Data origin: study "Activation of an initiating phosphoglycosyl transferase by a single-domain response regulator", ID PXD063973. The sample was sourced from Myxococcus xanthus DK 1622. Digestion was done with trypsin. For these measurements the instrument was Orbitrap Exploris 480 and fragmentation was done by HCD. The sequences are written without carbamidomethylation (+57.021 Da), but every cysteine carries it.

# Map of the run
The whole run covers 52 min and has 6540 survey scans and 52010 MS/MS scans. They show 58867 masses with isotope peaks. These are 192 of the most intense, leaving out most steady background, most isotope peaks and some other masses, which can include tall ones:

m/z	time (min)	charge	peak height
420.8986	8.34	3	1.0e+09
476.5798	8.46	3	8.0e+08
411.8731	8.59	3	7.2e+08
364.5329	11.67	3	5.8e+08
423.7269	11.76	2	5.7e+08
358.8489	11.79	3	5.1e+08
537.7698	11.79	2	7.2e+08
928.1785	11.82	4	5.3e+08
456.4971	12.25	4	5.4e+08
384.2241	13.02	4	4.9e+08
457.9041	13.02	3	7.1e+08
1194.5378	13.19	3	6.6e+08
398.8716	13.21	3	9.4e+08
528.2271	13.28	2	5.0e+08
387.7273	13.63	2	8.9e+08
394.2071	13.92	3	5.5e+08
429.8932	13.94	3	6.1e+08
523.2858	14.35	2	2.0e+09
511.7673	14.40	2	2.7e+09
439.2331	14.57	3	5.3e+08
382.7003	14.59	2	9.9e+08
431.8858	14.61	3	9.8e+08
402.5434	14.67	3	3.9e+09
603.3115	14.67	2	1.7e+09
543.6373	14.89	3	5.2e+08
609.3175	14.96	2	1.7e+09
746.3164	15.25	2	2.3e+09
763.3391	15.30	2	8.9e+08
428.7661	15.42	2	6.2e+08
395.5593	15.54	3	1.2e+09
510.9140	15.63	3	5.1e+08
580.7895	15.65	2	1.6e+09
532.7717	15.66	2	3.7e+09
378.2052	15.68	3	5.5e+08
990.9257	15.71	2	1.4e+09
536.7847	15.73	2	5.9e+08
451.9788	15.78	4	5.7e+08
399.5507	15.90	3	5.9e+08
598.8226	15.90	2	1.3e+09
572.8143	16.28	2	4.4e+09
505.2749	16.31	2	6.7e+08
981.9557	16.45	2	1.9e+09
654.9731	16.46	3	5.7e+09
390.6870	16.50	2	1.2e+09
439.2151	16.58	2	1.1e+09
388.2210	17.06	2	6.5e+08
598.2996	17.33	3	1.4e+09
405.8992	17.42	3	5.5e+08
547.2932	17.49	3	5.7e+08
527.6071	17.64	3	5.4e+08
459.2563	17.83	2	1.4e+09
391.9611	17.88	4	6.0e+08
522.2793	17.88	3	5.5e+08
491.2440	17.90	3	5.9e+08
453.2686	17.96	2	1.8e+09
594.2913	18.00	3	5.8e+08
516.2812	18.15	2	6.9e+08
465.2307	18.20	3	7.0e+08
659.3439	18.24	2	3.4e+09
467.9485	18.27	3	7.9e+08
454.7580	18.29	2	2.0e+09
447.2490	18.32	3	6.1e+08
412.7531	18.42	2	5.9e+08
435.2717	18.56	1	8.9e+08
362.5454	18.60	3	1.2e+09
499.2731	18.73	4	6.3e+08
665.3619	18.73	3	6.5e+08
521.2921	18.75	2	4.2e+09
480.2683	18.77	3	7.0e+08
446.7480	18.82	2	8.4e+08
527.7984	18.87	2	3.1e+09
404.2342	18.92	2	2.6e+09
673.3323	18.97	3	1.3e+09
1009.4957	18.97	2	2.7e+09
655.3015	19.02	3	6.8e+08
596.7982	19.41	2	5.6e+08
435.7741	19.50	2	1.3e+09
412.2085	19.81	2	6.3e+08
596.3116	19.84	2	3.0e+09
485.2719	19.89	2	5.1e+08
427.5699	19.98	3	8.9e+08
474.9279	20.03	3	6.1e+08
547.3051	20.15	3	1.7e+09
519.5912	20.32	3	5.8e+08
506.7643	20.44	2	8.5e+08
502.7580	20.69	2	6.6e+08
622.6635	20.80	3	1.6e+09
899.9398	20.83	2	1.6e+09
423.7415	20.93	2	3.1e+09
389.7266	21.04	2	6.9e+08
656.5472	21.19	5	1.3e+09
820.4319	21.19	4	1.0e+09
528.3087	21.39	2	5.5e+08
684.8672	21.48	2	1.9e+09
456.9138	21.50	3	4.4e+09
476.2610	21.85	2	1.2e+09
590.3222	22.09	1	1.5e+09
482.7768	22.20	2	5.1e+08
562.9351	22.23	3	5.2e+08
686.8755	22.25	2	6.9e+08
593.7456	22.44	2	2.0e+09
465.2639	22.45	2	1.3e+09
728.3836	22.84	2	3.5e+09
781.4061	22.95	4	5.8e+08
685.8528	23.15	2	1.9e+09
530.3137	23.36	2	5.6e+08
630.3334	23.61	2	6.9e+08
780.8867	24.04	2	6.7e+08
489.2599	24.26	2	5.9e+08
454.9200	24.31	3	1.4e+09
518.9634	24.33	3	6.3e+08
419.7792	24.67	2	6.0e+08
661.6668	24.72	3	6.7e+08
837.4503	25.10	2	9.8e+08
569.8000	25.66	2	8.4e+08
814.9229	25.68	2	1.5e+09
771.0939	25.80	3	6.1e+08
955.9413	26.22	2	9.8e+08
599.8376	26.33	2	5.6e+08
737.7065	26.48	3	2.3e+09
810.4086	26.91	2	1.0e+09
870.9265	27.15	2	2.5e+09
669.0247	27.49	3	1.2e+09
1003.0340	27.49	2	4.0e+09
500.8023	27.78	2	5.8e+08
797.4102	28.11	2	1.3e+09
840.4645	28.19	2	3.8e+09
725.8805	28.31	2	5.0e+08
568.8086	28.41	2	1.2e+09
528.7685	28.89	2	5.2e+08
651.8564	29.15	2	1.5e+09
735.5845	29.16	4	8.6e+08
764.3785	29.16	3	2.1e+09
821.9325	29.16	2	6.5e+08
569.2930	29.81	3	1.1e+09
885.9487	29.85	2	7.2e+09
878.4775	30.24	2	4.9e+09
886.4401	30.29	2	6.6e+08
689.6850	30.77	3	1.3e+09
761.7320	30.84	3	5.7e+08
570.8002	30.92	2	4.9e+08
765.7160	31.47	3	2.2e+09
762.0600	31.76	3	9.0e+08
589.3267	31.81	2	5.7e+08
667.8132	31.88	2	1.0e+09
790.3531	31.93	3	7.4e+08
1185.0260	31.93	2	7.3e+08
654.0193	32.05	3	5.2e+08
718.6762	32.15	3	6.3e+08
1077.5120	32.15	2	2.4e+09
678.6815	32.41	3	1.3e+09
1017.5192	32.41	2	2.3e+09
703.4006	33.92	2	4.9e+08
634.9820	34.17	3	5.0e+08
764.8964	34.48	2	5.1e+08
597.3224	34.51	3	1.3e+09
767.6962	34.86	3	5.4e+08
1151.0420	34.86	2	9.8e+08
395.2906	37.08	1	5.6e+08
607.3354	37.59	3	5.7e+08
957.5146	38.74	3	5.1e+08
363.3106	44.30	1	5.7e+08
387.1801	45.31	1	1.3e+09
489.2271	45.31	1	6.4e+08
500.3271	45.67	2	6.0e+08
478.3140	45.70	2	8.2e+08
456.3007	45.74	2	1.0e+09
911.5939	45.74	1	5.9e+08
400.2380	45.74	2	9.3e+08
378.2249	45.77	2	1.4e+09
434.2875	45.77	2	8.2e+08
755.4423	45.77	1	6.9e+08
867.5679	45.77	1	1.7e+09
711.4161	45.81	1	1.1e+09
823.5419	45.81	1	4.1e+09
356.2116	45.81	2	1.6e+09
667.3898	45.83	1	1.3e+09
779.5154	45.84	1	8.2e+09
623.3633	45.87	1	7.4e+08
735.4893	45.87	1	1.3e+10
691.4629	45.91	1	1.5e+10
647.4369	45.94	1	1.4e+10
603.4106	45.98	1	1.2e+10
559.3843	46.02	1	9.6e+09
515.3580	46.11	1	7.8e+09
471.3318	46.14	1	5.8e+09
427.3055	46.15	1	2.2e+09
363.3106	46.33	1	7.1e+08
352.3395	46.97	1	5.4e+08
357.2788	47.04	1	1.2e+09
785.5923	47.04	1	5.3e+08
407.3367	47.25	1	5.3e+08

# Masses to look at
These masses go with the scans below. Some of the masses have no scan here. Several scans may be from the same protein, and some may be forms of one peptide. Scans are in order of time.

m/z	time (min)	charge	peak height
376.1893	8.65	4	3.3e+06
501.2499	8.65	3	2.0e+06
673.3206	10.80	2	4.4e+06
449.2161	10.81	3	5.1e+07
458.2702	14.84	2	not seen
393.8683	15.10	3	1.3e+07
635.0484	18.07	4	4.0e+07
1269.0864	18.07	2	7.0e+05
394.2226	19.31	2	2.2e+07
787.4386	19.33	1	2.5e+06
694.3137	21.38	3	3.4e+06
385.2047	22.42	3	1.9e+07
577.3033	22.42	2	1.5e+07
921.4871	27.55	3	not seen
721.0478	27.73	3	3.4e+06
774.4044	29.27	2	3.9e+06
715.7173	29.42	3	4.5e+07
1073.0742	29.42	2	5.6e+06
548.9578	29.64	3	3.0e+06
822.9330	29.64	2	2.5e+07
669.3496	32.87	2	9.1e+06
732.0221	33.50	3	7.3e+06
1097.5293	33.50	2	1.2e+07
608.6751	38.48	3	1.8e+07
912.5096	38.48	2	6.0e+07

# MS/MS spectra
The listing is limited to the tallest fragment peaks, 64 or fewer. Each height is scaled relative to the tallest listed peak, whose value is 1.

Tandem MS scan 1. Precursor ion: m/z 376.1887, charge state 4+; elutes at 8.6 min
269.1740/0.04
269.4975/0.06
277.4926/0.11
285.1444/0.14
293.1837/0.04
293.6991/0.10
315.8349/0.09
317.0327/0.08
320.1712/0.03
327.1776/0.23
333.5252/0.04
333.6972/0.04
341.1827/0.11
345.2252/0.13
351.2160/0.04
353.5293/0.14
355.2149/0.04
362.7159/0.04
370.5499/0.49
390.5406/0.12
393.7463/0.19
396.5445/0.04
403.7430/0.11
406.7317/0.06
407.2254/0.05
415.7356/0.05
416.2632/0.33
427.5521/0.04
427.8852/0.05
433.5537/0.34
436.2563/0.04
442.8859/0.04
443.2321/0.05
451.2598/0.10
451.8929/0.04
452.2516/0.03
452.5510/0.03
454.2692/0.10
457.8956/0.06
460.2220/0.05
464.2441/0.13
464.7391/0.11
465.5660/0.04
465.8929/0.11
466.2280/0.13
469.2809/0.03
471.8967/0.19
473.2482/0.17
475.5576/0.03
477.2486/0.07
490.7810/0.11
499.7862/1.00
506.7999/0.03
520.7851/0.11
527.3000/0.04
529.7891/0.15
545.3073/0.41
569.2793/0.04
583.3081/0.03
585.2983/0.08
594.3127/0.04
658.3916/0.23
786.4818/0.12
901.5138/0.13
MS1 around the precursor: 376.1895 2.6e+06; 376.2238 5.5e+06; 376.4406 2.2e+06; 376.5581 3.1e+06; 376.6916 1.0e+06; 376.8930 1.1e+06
Call: ANEEIDEDRVRR, 0.99
Source protein: DNA-directed RNA polymerase subunit beta' (rpoC, Q1D7U2)
Peak annotations:
y7^2 473.2482
y8^2 529.7891
y8^3 353.5293
y7-H2O^2 464.2441
y8-H2O^2 520.7851
y7-NH3^2 464.7391
y6^3 277.4926
y4^2 293.6991
y7^3 315.8349
y6-H2O^2 406.7317
y6^2 415.7356
y6-NH3^2 407.2254
y9^3 396.5445
y5^2 351.2160
y9^2 594.3127
Probably co-isolated: KPDKLEAVAR (3+), giving b3 341.1827, y3 345.2252, y4 416.2632, b4 469.2809, y5 545.3073, y6 658.3916, y7 786.4818, y8 901.5138

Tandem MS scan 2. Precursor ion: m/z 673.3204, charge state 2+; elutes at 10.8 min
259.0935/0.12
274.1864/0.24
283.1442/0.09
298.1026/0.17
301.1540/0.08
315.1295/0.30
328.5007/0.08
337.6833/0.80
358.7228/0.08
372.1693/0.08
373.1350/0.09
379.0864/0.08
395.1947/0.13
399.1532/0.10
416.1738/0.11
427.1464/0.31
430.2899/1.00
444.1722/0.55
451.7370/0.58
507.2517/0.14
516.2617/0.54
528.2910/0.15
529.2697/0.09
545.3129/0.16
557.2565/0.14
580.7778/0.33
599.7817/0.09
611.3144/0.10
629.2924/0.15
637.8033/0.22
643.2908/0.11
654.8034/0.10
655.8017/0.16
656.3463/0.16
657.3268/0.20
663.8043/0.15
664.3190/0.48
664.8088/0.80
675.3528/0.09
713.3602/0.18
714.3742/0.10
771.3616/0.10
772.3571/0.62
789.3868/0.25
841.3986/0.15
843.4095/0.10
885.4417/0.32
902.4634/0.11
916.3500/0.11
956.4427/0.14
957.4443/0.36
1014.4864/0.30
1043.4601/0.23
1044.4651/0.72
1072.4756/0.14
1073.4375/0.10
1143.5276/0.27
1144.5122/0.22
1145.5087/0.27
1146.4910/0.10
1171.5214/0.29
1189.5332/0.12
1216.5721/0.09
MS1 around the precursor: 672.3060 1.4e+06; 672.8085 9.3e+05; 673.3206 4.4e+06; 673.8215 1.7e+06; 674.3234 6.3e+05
Compared with scan 1, this peptide measures about 156.10 Da lighter. Moved by the same mass, divided by the ion's charge: scan 1's y6^2 to 337.6833 (y5^2 here), y7^2 to 395.1947 (y6^2 here), y8^2 to 451.7370 (y7^2 here), y9^2 to 516.2617 (y8^2 here).
Call: ANEEIDEDRVR, 0.99
Source protein: DNA-directed RNA polymerase subunit beta' (rpoC, Q1D7U2)
Peak annotations:
y3 430.2899
y5^2 337.6833
prec-NH3^2 664.8088
y6-NH3 772.3571
y7^2 451.7370
b4 444.1722
y8^2 516.2617
prec-H2O^2 664.3190
y9^2 580.7778
y7-NH3 885.4417
b4-NH3 427.1464
b3 315.1295
y8-NH3 1014.4864
b10 1171.5214
y9-NH3 1143.5276
y6 789.3868
y2 274.1864
y10^2 637.8033
y5-NH3 657.3268
b3-NH3 298.1026
y5-H2O 656.3463
y4 545.3129
y10-NH3^2 629.2924
y4-NH3 528.2910
b5 557.2565
y8-H2O^2 507.2517
y6^2 395.1947
internal EE 259.0935
b8 916.3500
a4 416.1738
y7 902.4634
y6-H2O 771.3616
internal NEE 373.1350
Probably co-isolated: GAATSDETYATTR (2+), giving y5 611.3144, y7 841.3986, y9 1043.4601, y10 1144.5122

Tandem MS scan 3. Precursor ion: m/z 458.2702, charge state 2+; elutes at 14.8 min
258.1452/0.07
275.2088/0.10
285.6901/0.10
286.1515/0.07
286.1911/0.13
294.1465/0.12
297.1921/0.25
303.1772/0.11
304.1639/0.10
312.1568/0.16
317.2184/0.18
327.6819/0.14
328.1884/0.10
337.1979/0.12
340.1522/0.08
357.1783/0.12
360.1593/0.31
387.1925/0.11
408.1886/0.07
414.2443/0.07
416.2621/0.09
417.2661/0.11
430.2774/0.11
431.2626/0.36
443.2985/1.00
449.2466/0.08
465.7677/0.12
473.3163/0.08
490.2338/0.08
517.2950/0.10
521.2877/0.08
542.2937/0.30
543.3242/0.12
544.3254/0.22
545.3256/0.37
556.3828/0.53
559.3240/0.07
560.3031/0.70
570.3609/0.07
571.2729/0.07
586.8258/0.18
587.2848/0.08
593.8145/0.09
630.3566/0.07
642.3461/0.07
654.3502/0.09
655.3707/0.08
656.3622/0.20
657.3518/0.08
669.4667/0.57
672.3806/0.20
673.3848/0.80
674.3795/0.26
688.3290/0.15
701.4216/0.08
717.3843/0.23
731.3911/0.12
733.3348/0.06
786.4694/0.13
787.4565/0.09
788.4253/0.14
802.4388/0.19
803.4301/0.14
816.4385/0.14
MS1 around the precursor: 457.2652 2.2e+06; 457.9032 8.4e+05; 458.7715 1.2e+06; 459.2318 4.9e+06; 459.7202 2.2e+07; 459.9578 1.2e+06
Call: DMIIPAKK, 0.55
Source protein: DNA-directed RNA polymerase subunit beta' (rpoC, Q1D7U2), if the peptide is right
Peak annotations:
y4 443.2985
y6 669.4667
y5 556.3828
b3 360.1593
internal PAK 297.1921
y2 275.2088

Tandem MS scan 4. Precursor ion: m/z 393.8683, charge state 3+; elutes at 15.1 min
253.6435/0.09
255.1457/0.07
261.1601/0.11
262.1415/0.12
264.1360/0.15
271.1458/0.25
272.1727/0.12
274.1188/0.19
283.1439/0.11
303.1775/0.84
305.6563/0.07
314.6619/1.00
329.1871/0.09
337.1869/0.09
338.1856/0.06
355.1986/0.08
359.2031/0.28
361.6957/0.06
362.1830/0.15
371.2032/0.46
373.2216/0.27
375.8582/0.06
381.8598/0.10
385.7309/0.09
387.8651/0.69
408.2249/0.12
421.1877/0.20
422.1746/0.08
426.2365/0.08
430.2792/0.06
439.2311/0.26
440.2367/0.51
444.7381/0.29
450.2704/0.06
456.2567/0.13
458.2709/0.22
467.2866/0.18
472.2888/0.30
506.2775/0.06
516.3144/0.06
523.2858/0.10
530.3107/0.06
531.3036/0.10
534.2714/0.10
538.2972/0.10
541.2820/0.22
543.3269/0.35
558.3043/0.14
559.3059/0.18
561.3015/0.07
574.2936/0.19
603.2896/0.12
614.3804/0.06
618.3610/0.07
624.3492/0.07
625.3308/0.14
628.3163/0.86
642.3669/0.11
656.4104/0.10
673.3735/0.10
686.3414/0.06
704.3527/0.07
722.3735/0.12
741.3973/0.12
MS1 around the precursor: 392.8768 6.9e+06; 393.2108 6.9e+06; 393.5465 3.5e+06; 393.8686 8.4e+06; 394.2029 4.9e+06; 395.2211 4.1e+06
Call: QYFISTHGAR, 0.99
Source protein: DNA-directed RNA polymerase subunit beta' (rpoC, Q1D7U2)
Peak annotations:
y6^2 314.6619
y6 628.3163
y3 303.1775
prec-H2O^3 387.8651
y4 440.2367
y7^2 371.2032
y8^2 444.7381
internal ISTH 439.2311
y5^2 271.1458
y5 541.2820
b3-H2O 421.1877
b2-H2O 274.1188
a2 264.1360
y7 741.3973
y5-H2O^2 262.1415
internal FI 261.1601
b4-H2O 534.2714
b3-NH3 422.1746
y6-H2O^2 305.6563

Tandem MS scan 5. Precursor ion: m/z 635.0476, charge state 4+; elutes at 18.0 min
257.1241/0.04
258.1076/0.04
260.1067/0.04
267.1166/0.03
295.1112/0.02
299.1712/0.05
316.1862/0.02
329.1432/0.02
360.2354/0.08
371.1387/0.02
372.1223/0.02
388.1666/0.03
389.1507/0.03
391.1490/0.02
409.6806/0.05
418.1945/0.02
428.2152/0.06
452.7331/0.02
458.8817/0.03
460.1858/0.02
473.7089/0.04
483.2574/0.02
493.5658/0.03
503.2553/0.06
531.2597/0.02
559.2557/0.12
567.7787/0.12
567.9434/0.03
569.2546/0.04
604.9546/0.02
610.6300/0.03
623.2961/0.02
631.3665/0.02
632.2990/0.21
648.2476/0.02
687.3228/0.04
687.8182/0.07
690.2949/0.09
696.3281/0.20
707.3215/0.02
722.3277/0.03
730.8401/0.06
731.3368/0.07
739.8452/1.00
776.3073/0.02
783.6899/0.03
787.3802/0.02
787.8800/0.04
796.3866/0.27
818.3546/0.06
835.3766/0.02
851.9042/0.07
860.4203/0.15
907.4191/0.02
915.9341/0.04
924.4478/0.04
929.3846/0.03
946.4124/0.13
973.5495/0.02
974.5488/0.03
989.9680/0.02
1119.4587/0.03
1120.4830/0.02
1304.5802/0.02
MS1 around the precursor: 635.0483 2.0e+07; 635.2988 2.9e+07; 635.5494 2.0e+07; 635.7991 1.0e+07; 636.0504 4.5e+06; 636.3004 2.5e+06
Call: VAQEMMQQISQEETTGDRDGKR, 0.99
Source protein: DNA-directed RNA polymerase subunit beta' (rpoC, Q1D7U2)
Peak annotations:
y13^2 739.8452
y14^2 796.3866
y11^2 632.2990
y12^2 696.3281
y15^2 860.4203
b8 946.4124
b5 559.2557
y10^2 567.7787
b6 690.2949
y3 360.2354
y12-NH3^2 687.8182
y13-NH3^2 731.3368
y15-NH3^2 851.9042
b7 818.3546
y9^2 503.2553
y13-H2O^2 730.8401
b4 428.2152
b3 299.1712
y16^2 924.4478
internal MQ 260.1067
internal QE 258.1076
internal QQ 257.1241
y12-H2O^2 687.3228
y16-NH3^2 915.9341
y14-NH3^2 787.8800
y13^3 493.5658
internal QEM 389.1507
internal MQQ 388.1666
b8-NH3 929.3846
internal AQE 329.1432
y14^3 531.2597
y8^2 452.7331
y11-H2O^2 623.2961
internal AQEM 460.1858
y5 631.3665
y14-H2O^2 787.3802
y5^2 316.1862
y17^2 989.9680
internal MMQ 391.1490
internal QEM-H2O 371.1387

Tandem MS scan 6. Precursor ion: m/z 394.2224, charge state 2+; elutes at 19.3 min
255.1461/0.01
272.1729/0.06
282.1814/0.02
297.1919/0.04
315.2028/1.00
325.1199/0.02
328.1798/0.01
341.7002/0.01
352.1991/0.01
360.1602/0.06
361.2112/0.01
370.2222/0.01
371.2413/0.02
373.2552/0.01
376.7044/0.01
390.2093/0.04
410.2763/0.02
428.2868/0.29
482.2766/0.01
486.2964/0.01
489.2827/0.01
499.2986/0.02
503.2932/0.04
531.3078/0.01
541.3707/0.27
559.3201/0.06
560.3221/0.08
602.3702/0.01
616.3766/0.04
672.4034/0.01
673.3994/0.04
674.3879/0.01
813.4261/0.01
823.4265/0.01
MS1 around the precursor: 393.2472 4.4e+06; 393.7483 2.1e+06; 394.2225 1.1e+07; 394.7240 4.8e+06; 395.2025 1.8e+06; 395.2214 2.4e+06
Call: DMIIPAK, 0.99
Source protein: DNA-directed RNA polymerase subunit beta' (rpoC, Q1D7U2)
Peak annotations:
y3 315.2028
y4 428.2868
y5 541.3707
b3 360.1602
y3-H2O 297.1919
y4-H2O 410.2763
internal IPA 282.1814

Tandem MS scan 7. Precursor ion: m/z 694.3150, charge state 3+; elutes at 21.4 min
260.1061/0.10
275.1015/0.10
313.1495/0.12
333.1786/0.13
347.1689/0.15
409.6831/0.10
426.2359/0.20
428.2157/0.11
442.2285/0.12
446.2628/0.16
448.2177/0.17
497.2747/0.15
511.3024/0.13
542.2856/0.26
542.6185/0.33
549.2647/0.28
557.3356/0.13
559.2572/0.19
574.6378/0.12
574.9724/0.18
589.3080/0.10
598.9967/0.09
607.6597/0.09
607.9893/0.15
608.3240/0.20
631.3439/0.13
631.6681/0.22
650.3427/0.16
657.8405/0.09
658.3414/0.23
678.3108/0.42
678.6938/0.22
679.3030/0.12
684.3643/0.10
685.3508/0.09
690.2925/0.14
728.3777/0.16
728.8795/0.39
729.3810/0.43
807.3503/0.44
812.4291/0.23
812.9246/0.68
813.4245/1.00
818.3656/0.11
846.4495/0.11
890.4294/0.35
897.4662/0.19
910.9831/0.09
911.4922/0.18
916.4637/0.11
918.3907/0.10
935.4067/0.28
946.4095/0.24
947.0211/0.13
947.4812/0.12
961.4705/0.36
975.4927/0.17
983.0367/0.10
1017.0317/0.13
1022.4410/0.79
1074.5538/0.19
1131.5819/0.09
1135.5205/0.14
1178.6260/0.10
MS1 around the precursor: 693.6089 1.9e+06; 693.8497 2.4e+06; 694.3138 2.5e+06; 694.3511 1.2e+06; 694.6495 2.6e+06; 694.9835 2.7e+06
Relative to scan 5, the neutral mass is about 456.24 Da lighter. Shared peaks include that scan's b4, b5, b6, b7 and b8.
Call: VAQEMMQQISQEETTGDR, 0.99
Source protein: DNA-directed RNA polymerase subunit beta' (rpoC, Q1D7U2)
Peak annotations:
y9 1022.4410
y7 807.3503
y6 678.3108
y5 549.2647
y8 935.4067
b8 946.4095
b5 559.2572
y4 448.2177
y3 347.1689
y10 1135.5205
b6 690.2925
b4 428.2157
b7 818.3656
y8-NH3 918.3907
Probably co-isolated: SPQLAGEM(ox)PAELK (2+), giving b3 313.1495, b4 426.2359, b5 497.2747, y5 557.3356, y8 890.4294, y9 961.4705, y10 1074.5538

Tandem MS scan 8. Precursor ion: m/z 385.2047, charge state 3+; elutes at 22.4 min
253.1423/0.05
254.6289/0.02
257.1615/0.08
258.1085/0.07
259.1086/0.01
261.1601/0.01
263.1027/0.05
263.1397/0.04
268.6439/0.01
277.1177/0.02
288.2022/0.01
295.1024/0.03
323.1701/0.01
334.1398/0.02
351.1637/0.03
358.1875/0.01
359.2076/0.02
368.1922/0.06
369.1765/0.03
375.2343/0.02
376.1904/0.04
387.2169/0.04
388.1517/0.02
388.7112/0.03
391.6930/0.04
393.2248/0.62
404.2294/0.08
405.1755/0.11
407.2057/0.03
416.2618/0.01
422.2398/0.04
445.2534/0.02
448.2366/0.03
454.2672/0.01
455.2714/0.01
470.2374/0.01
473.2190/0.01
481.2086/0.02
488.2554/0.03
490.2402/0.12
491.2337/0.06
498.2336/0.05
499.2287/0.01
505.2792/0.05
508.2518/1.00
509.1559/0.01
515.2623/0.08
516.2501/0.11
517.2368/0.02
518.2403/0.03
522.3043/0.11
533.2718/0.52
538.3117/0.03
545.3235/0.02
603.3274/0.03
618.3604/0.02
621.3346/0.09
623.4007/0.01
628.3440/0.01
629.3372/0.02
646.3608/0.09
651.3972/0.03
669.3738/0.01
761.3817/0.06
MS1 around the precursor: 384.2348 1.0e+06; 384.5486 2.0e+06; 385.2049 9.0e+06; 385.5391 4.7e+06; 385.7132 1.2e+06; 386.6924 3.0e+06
Call: KQEFLDFAR, 0.99
Source protein: DNA-directed RNA polymerase subunit beta' (rpoC, Q1D7U2)
Peak annotations:
y4 508.2518
y3 393.2248
b4 533.2718
y4-H2O 490.2402
b4-NH3 516.2501
internal QEF 405.1755
y5 621.3346
b5 646.3608
b4-H2O 515.2623
b2 257.1615
internal QE 258.1085
b3-H2O 368.1922
b6 761.3817
internal DF 263.1027
a4 505.2792
y5-H2O 603.3274
b3-NH3 369.1765
internal DFA 334.1398
y4^2 254.6289
internal EF 277.1177
a5 618.3604
internal EF-H2O 259.1086
internal FL 261.1601
b5-H2O 628.3440

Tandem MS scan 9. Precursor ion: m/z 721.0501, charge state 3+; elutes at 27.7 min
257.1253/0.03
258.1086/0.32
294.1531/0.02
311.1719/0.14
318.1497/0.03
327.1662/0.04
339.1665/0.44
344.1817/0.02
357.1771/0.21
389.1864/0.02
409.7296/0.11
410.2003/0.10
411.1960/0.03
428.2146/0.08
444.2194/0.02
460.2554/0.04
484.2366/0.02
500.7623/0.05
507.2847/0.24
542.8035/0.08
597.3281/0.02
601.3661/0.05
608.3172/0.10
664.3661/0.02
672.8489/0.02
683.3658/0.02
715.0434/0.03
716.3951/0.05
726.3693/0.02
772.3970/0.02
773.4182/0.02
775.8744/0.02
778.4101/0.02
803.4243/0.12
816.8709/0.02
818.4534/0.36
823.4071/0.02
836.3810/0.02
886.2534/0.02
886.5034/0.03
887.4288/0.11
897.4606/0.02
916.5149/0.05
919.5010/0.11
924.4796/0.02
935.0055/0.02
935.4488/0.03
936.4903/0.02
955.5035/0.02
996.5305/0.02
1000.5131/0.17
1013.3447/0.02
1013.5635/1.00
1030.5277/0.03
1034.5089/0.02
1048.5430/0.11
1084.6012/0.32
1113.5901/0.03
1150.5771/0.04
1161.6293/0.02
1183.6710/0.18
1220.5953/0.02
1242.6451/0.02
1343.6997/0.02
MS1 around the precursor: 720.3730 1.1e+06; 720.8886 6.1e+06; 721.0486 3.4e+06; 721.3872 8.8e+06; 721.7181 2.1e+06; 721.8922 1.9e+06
Call: GLM(ox)AKPSGEIIETPITANFR, 0.90
Source protein: DNA-directed RNA polymerase subunit beta' (rpoC, Q1D7U2)
Peak annotations:
y7 818.4534
b10 1000.5131
y8 919.5010
y7^2 409.7296
b9 887.4288
y9 1048.5430
y5 608.3172
b10^2 500.7623
y8^2 460.2554
b11 1113.5901
y9-H2O 1030.5277
prec-H2O^3 715.0434
b3 318.1497
b12 1242.6451
b9^2 444.2194
b4 389.1864
y10 1161.6293
b13 1343.6997
internal IET 344.1817
internal PSGEII 597.3281
Probably co-isolated: EQVAPLSDAELLR (2+), giving b2 258.1086, b3 357.1771, b4 428.2146, y5 601.3661, y6 716.3951, y7 803.4243, y8 916.5149, y9 1013.5635, y10 1084.6012, y11 1183.6710

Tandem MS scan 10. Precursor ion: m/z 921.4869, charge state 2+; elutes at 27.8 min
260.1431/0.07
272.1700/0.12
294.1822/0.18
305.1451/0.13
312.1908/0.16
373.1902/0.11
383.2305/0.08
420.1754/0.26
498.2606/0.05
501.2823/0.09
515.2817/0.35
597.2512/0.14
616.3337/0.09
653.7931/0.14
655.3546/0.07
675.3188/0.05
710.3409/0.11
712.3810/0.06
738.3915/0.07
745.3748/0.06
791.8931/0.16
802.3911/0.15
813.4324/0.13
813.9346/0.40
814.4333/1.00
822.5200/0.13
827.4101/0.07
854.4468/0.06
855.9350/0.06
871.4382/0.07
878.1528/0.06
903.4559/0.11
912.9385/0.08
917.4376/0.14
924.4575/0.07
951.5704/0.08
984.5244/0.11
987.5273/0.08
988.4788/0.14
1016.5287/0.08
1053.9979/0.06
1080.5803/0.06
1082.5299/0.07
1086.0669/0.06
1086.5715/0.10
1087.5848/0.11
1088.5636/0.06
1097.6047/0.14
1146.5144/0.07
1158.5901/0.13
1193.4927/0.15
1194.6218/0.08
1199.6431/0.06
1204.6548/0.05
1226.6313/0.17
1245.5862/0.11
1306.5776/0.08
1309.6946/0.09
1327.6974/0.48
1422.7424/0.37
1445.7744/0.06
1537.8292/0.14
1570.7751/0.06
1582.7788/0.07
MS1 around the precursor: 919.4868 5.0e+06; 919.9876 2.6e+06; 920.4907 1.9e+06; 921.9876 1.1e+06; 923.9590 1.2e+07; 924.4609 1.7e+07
Call: GLMAKPSGEIIETPITAN, 0.90
Source protein: DNA-directed RNA polymerase subunit beta' (rpoC, Q1D7U2)
Peak annotations:
b13 1327.6974
y5 515.2817
internal TPI-H2O 294.1822
b12 1226.6313
internal TPI 312.1908
b15 1537.8292
b11 1097.6047
y3 305.1451
b10 984.5244
b4 373.1902
b13-H2O 1309.6946
b5 501.2823
y6 616.3337
internal PITA 383.2305
b13-H2O^2 655.3546
b9 871.4382
b11-NH3 1080.5803
y7 745.3748
y5-NH3 498.2606

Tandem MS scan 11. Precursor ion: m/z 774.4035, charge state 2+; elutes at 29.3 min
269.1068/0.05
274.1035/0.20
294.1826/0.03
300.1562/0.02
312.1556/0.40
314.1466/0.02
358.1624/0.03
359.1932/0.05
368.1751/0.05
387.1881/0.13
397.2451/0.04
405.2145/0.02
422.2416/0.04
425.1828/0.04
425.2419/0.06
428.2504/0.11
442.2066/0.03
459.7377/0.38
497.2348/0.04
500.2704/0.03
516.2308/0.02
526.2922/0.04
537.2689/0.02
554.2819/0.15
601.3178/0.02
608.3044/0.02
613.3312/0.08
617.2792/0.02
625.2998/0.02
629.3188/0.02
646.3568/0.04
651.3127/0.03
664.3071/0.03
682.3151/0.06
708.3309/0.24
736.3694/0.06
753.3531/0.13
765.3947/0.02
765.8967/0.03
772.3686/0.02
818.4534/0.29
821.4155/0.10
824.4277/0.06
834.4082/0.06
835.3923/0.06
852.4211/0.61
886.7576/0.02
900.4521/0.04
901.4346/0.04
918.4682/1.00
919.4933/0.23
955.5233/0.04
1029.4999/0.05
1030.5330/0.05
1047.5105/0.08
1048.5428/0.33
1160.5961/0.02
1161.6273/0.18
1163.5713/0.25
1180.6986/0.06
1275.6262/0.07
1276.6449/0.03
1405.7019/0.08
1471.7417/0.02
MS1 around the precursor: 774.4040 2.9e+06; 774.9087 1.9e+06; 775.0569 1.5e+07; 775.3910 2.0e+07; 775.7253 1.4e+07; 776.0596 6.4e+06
Relative to scan 9, this peptide measures about 613.34 Da lighter. Recurring here: scan 9's y7, y8, y9 and y10. Moved by the same mass: that scan's b12 to 629.3188 (b6 here).
Call: SGEIIETPITANFR, 0.90
Source protein: DNA-directed RNA polymerase subunit beta' (rpoC, Q1D7U2)
Peak annotations:
y9 1048.5428
y7 818.4534
y8 919.4933
b3 274.1035
y10 1161.6273
b4 387.1881
a4 359.1932
y9-H2O 1030.5330
prec-NH3^2 765.8967
b5 500.2704
b6 629.3188
prec-H2O^2 765.3947
internal GEI 300.1562
a6 601.3178

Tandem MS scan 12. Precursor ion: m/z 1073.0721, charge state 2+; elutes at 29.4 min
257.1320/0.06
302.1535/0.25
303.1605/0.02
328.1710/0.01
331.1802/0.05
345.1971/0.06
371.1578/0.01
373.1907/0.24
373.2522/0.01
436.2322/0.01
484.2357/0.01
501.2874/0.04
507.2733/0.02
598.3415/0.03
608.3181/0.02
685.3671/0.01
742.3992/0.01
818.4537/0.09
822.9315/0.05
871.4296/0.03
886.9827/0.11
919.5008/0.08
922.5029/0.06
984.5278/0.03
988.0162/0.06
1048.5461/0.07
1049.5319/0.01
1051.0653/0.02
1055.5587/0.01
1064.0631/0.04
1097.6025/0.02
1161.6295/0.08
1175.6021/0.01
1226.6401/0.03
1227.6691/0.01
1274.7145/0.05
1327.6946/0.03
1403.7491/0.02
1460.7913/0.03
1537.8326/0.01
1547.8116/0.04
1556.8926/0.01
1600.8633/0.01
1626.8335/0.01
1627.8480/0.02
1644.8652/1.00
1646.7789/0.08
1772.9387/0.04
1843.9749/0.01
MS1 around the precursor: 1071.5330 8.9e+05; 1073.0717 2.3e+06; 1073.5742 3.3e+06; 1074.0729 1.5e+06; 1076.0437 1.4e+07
Compared with scan 9, this peptide measures about 16.00 Da lighter. Recurring here: scan 9's y5, y7, y8, y9 and y10. Shifted by that mass: scan 9's b3 to 302.1535, b4 to 373.1907, b9 to 871.4296, b10 to 984.5278, b11 to 1097.6025.
Call: GLMAKPSGEIIETPITANFR, 0.99
Source protein: DNA-directed RNA polymerase subunit beta' (rpoC, Q1D7U2)
Peak annotations:
y15 1644.8652
b3 302.1535
b4 373.1907
y16^2 886.9827
y7 818.4537
y10 1161.6295
y8 919.5008
y9 1048.5461
a4 345.1971
y17^2 922.5029
y18^2 988.0162
y11 1274.7145
internal MAK 331.1802
y15^2 822.9315
b5 501.2874
prec-H2O^2 1064.0631
y14 1547.8116
y16 1772.9387
b12 1226.6401
b13 1327.6946
y13 1460.7913
b9 871.4296
b10 984.5278
b6 598.3415
b11 1097.6025
y5 608.3181
y15-NH3 1627.8480
y4 507.2733
y12 1403.7491
y15-H2O 1626.8335
y3 436.2322
b15 1537.8326
b7 685.3671
internal PSGE 371.1578
b8 742.3992
y17 1843.9749

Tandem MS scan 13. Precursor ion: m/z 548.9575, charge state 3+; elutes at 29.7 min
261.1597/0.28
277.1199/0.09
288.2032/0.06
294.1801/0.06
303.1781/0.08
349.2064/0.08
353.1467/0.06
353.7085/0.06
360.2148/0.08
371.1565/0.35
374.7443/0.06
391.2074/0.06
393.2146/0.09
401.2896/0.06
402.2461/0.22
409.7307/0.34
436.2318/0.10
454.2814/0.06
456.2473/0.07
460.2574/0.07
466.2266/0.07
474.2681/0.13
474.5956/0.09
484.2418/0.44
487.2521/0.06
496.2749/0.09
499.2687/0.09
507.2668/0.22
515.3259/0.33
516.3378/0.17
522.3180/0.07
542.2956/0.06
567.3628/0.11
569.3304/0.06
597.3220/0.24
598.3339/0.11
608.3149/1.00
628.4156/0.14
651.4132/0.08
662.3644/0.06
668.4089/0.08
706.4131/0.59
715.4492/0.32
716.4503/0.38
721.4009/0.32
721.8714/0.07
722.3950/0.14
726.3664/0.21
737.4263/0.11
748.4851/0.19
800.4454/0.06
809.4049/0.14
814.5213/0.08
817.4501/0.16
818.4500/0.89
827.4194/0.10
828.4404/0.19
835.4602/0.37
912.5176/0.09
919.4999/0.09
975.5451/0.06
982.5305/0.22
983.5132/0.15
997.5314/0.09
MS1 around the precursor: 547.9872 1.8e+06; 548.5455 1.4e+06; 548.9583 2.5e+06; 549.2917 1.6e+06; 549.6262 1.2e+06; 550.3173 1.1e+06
Relative to scan 11, the neutral mass is about 97.06 Da heavier. Shared peaks include scan 11's y7 and y8. Moved by the same mass: that scan's b3 to 371.1565 (b4 here), b4 to 484.2418 (b5 here), b5 to 597.3220 (b6 here), b6 to 726.3664 (b7 here).
Call: PSGEIIETPITANFR, 0.99
Source protein: DNA-directed RNA polymerase subunit beta' (rpoC, Q1D7U2)
Peak annotations:
y5 608.3149
y7 818.4500
b5 484.2418
b4 371.1565
y7^2 409.7307
y6 721.4009
b6 597.3220
y4 507.2668
b7 726.3664
b8-H2O 809.4049
b8 827.4194
y3 436.2318
y8 919.4999
y8^2 460.2574
b5-H2O 466.2266
a5 456.2473
b4-H2O 353.1467
y7-H2O 800.4454
a6 569.3304

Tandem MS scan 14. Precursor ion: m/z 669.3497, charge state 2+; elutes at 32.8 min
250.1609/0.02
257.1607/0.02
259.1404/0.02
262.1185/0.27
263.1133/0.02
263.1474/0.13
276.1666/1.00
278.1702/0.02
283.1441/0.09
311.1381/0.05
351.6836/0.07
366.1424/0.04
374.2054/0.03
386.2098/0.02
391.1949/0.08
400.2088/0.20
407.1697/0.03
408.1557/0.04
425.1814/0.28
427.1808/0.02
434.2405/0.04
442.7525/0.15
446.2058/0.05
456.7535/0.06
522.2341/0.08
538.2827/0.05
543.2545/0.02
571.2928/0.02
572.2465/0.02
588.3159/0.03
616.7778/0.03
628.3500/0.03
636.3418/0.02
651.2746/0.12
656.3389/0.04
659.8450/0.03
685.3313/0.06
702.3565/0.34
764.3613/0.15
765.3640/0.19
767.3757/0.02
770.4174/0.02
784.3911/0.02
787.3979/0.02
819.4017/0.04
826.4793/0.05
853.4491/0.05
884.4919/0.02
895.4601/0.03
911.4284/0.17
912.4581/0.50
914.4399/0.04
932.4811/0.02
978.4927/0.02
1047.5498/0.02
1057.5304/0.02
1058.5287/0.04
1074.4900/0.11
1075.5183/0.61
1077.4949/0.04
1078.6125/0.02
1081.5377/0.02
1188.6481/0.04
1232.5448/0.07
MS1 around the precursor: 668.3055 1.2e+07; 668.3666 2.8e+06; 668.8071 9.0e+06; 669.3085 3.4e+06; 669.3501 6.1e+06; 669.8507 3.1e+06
Call: KQPSFNPIYIM, 0.99
Source protein: DNA-directed RNA polymerase subunit beta' (rpoC, Q1D7U2)
Peak annotations:
b6 702.3565
b7^2 400.2088
y2 263.1474
b6^2 351.6836
b6-NH3 685.3313
b8^2 456.7535
b9^2 538.2827
b10 1188.6481
b9-NH3 1058.5287
b5 588.3159
b8-NH3 895.4601
b2 257.1607
y9 1081.5377
b5-NH3 571.2928
y5 636.3418

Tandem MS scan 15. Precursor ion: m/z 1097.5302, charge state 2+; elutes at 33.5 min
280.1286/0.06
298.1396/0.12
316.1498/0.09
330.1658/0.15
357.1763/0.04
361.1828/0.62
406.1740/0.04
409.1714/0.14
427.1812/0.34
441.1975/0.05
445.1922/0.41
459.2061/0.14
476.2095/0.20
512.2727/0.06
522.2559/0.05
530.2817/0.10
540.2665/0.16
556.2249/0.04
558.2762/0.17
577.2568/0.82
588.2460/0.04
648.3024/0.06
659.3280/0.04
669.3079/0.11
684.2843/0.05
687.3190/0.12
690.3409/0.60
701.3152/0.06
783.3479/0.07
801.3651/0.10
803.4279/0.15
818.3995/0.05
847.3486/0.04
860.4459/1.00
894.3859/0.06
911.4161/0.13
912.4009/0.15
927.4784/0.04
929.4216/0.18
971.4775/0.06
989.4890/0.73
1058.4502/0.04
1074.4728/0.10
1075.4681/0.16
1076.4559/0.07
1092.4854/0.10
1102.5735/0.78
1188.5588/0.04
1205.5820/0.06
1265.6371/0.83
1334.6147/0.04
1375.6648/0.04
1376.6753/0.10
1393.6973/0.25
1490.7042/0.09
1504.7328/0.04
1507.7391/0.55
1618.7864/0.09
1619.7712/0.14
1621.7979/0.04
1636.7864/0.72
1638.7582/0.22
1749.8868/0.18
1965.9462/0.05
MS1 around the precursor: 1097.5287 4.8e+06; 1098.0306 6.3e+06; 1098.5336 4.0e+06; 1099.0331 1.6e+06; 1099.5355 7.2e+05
Call: EVSEIENQYLEGLITDGER, 0.99
Source protein: DNA-directed RNA polymerase subunit beta' (rpoC, Q1D7U2)
Peak annotations:
y8 860.4459
y11 1265.6371
y5 577.2568
y10 1102.5735
y9 989.4890
y14 1636.7864
y3 361.1828
y6 690.3409
y13 1507.7391
b4 445.1922
b4-H2O 427.1812
y12 1393.6973
y4 476.2095
b8 929.4216
b5 558.2762
b5-H2O 540.2665
b9-NH3 1075.4681
internal SEI 330.1658
y7 803.4279
b8-NH3 912.4009
internal SEIE 459.2061
b8-H2O 911.4161
b3-H2O 298.1396
b6 687.3190
b6-H2O 669.3079
y12-NH3 1376.6753
a5 530.2817
b9 1092.4854
b9-H2O 1074.4728
b7 801.3651
y14-H2O 1618.7864
y13-NH3 1490.7042
b3 316.1498
b7-H2O 783.3479
y9-H2O 971.4775
y17 1965.9462
internal NQY 406.1740
b11 1334.6147
a6 659.3280
internal IEN 357.1763

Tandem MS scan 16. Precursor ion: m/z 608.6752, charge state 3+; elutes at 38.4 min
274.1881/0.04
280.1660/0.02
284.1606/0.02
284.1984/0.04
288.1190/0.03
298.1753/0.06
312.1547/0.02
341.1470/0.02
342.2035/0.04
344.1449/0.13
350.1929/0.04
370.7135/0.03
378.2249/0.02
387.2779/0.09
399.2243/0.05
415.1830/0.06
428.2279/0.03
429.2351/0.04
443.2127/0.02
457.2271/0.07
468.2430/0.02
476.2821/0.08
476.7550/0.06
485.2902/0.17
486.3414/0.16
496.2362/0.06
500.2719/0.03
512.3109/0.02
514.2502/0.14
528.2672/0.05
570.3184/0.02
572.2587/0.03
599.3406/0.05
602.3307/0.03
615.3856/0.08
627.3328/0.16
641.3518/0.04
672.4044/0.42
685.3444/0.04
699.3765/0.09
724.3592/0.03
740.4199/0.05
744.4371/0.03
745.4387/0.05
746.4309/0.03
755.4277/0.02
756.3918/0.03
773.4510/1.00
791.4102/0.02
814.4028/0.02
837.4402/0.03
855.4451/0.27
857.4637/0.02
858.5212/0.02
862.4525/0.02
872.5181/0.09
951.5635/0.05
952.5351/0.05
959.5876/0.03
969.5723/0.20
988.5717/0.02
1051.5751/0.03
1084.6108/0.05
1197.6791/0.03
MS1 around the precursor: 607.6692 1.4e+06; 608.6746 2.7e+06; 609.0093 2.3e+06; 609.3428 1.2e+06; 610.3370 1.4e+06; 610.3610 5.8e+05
Call: VALDDILDPVTGEVLVR, 0.99
Source protein: DNA-directed RNA polymerase subunit beta' (rpoC, Q1D7U2)
Peak annotations:
y7 773.4510
y6 672.4044
b8 855.4451
y9 969.5723
y9^2 485.2902
b6 627.3328
y4 486.3414
b5 514.2502
internal LDD 344.1449
y8 872.5181
y3 387.2779
y5 615.3856
y9-H2O^2 476.2821
internal LDDI 457.2271
internal PVT 298.1753
internal ALDD 415.1830
b5-H2O 496.2362
y10 1084.6108
b7 740.4199
y11^2 599.3406
b4 399.2243
y9-H2O 951.5635
y9-NH3 952.5351
y2 274.1881
internal DIL 342.2035
b3 284.1984
b10 1051.5751
internal TGE 288.1190
b8-H2O 837.4402
y11 1197.6791
internal PVT-H2O 280.1660
internal DPV 312.1547
y7-H2O^2 378.2249

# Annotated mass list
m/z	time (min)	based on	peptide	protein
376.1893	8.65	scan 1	ANEEIDEDRVRR	rpoC
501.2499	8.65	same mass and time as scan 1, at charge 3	ANEEIDEDRVRR	rpoC
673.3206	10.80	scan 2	ANEEIDEDRVR	rpoC
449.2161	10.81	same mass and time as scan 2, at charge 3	ANEEIDEDRVR	rpoC
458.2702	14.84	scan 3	DMIIPAKK (uncertain)	rpoC, if the peptide is right
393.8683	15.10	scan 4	QYFISTHGAR	rpoC
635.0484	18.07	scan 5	VAQEMMQQISQEETTGDRDGKR	rpoC
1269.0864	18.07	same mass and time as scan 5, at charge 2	VAQEMMQQISQEETTGDRDGKR	rpoC
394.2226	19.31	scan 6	DMIIPAK	rpoC
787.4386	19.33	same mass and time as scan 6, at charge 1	DMIIPAK	rpoC
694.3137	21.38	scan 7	VAQEMMQQISQEETTGDR	rpoC
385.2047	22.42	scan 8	KQEFLDFAR	rpoC
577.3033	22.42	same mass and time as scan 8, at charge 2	KQEFLDFAR	rpoC
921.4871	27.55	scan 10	GLMAKPSGEIIETPITAN	rpoC
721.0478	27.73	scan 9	GLM(ox)AKPSGEIIETPITANFR	rpoC
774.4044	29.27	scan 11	SGEIIETPITANFR	rpoC
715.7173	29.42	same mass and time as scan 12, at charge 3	GLMAKPSGEIIETPITANFR	rpoC
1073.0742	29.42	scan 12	GLMAKPSGEIIETPITANFR	rpoC
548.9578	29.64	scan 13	PSGEIIETPITANFR	rpoC
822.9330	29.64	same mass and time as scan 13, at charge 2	PSGEIIETPITANFR	rpoC
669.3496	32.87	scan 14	KQPSFNPIYIM	rpoC
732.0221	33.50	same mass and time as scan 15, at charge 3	EVSEIENQYLEGLITDGER	rpoC
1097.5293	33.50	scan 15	EVSEIENQYLEGLITDGER	rpoC
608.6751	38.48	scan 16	VALDDILDPVTGEVLVR	rpoC
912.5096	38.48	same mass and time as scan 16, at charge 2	VALDDILDPVTGEVLVR	rpoC

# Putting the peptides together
- Scans 1, 2, 4, 5, 6, 7, 8, 9, 10, 11, 12, 13, 14, 15 and 16: 14 peptides of DNA-directed RNA polymerase subunit beta' (rpoC, Q1D7U2). These scans cover residues 631-646, 648-666, 681-702, 706-716, 736-755, 762-771 and 834-862 of its 1403 residues. Scan 3 may belong here too.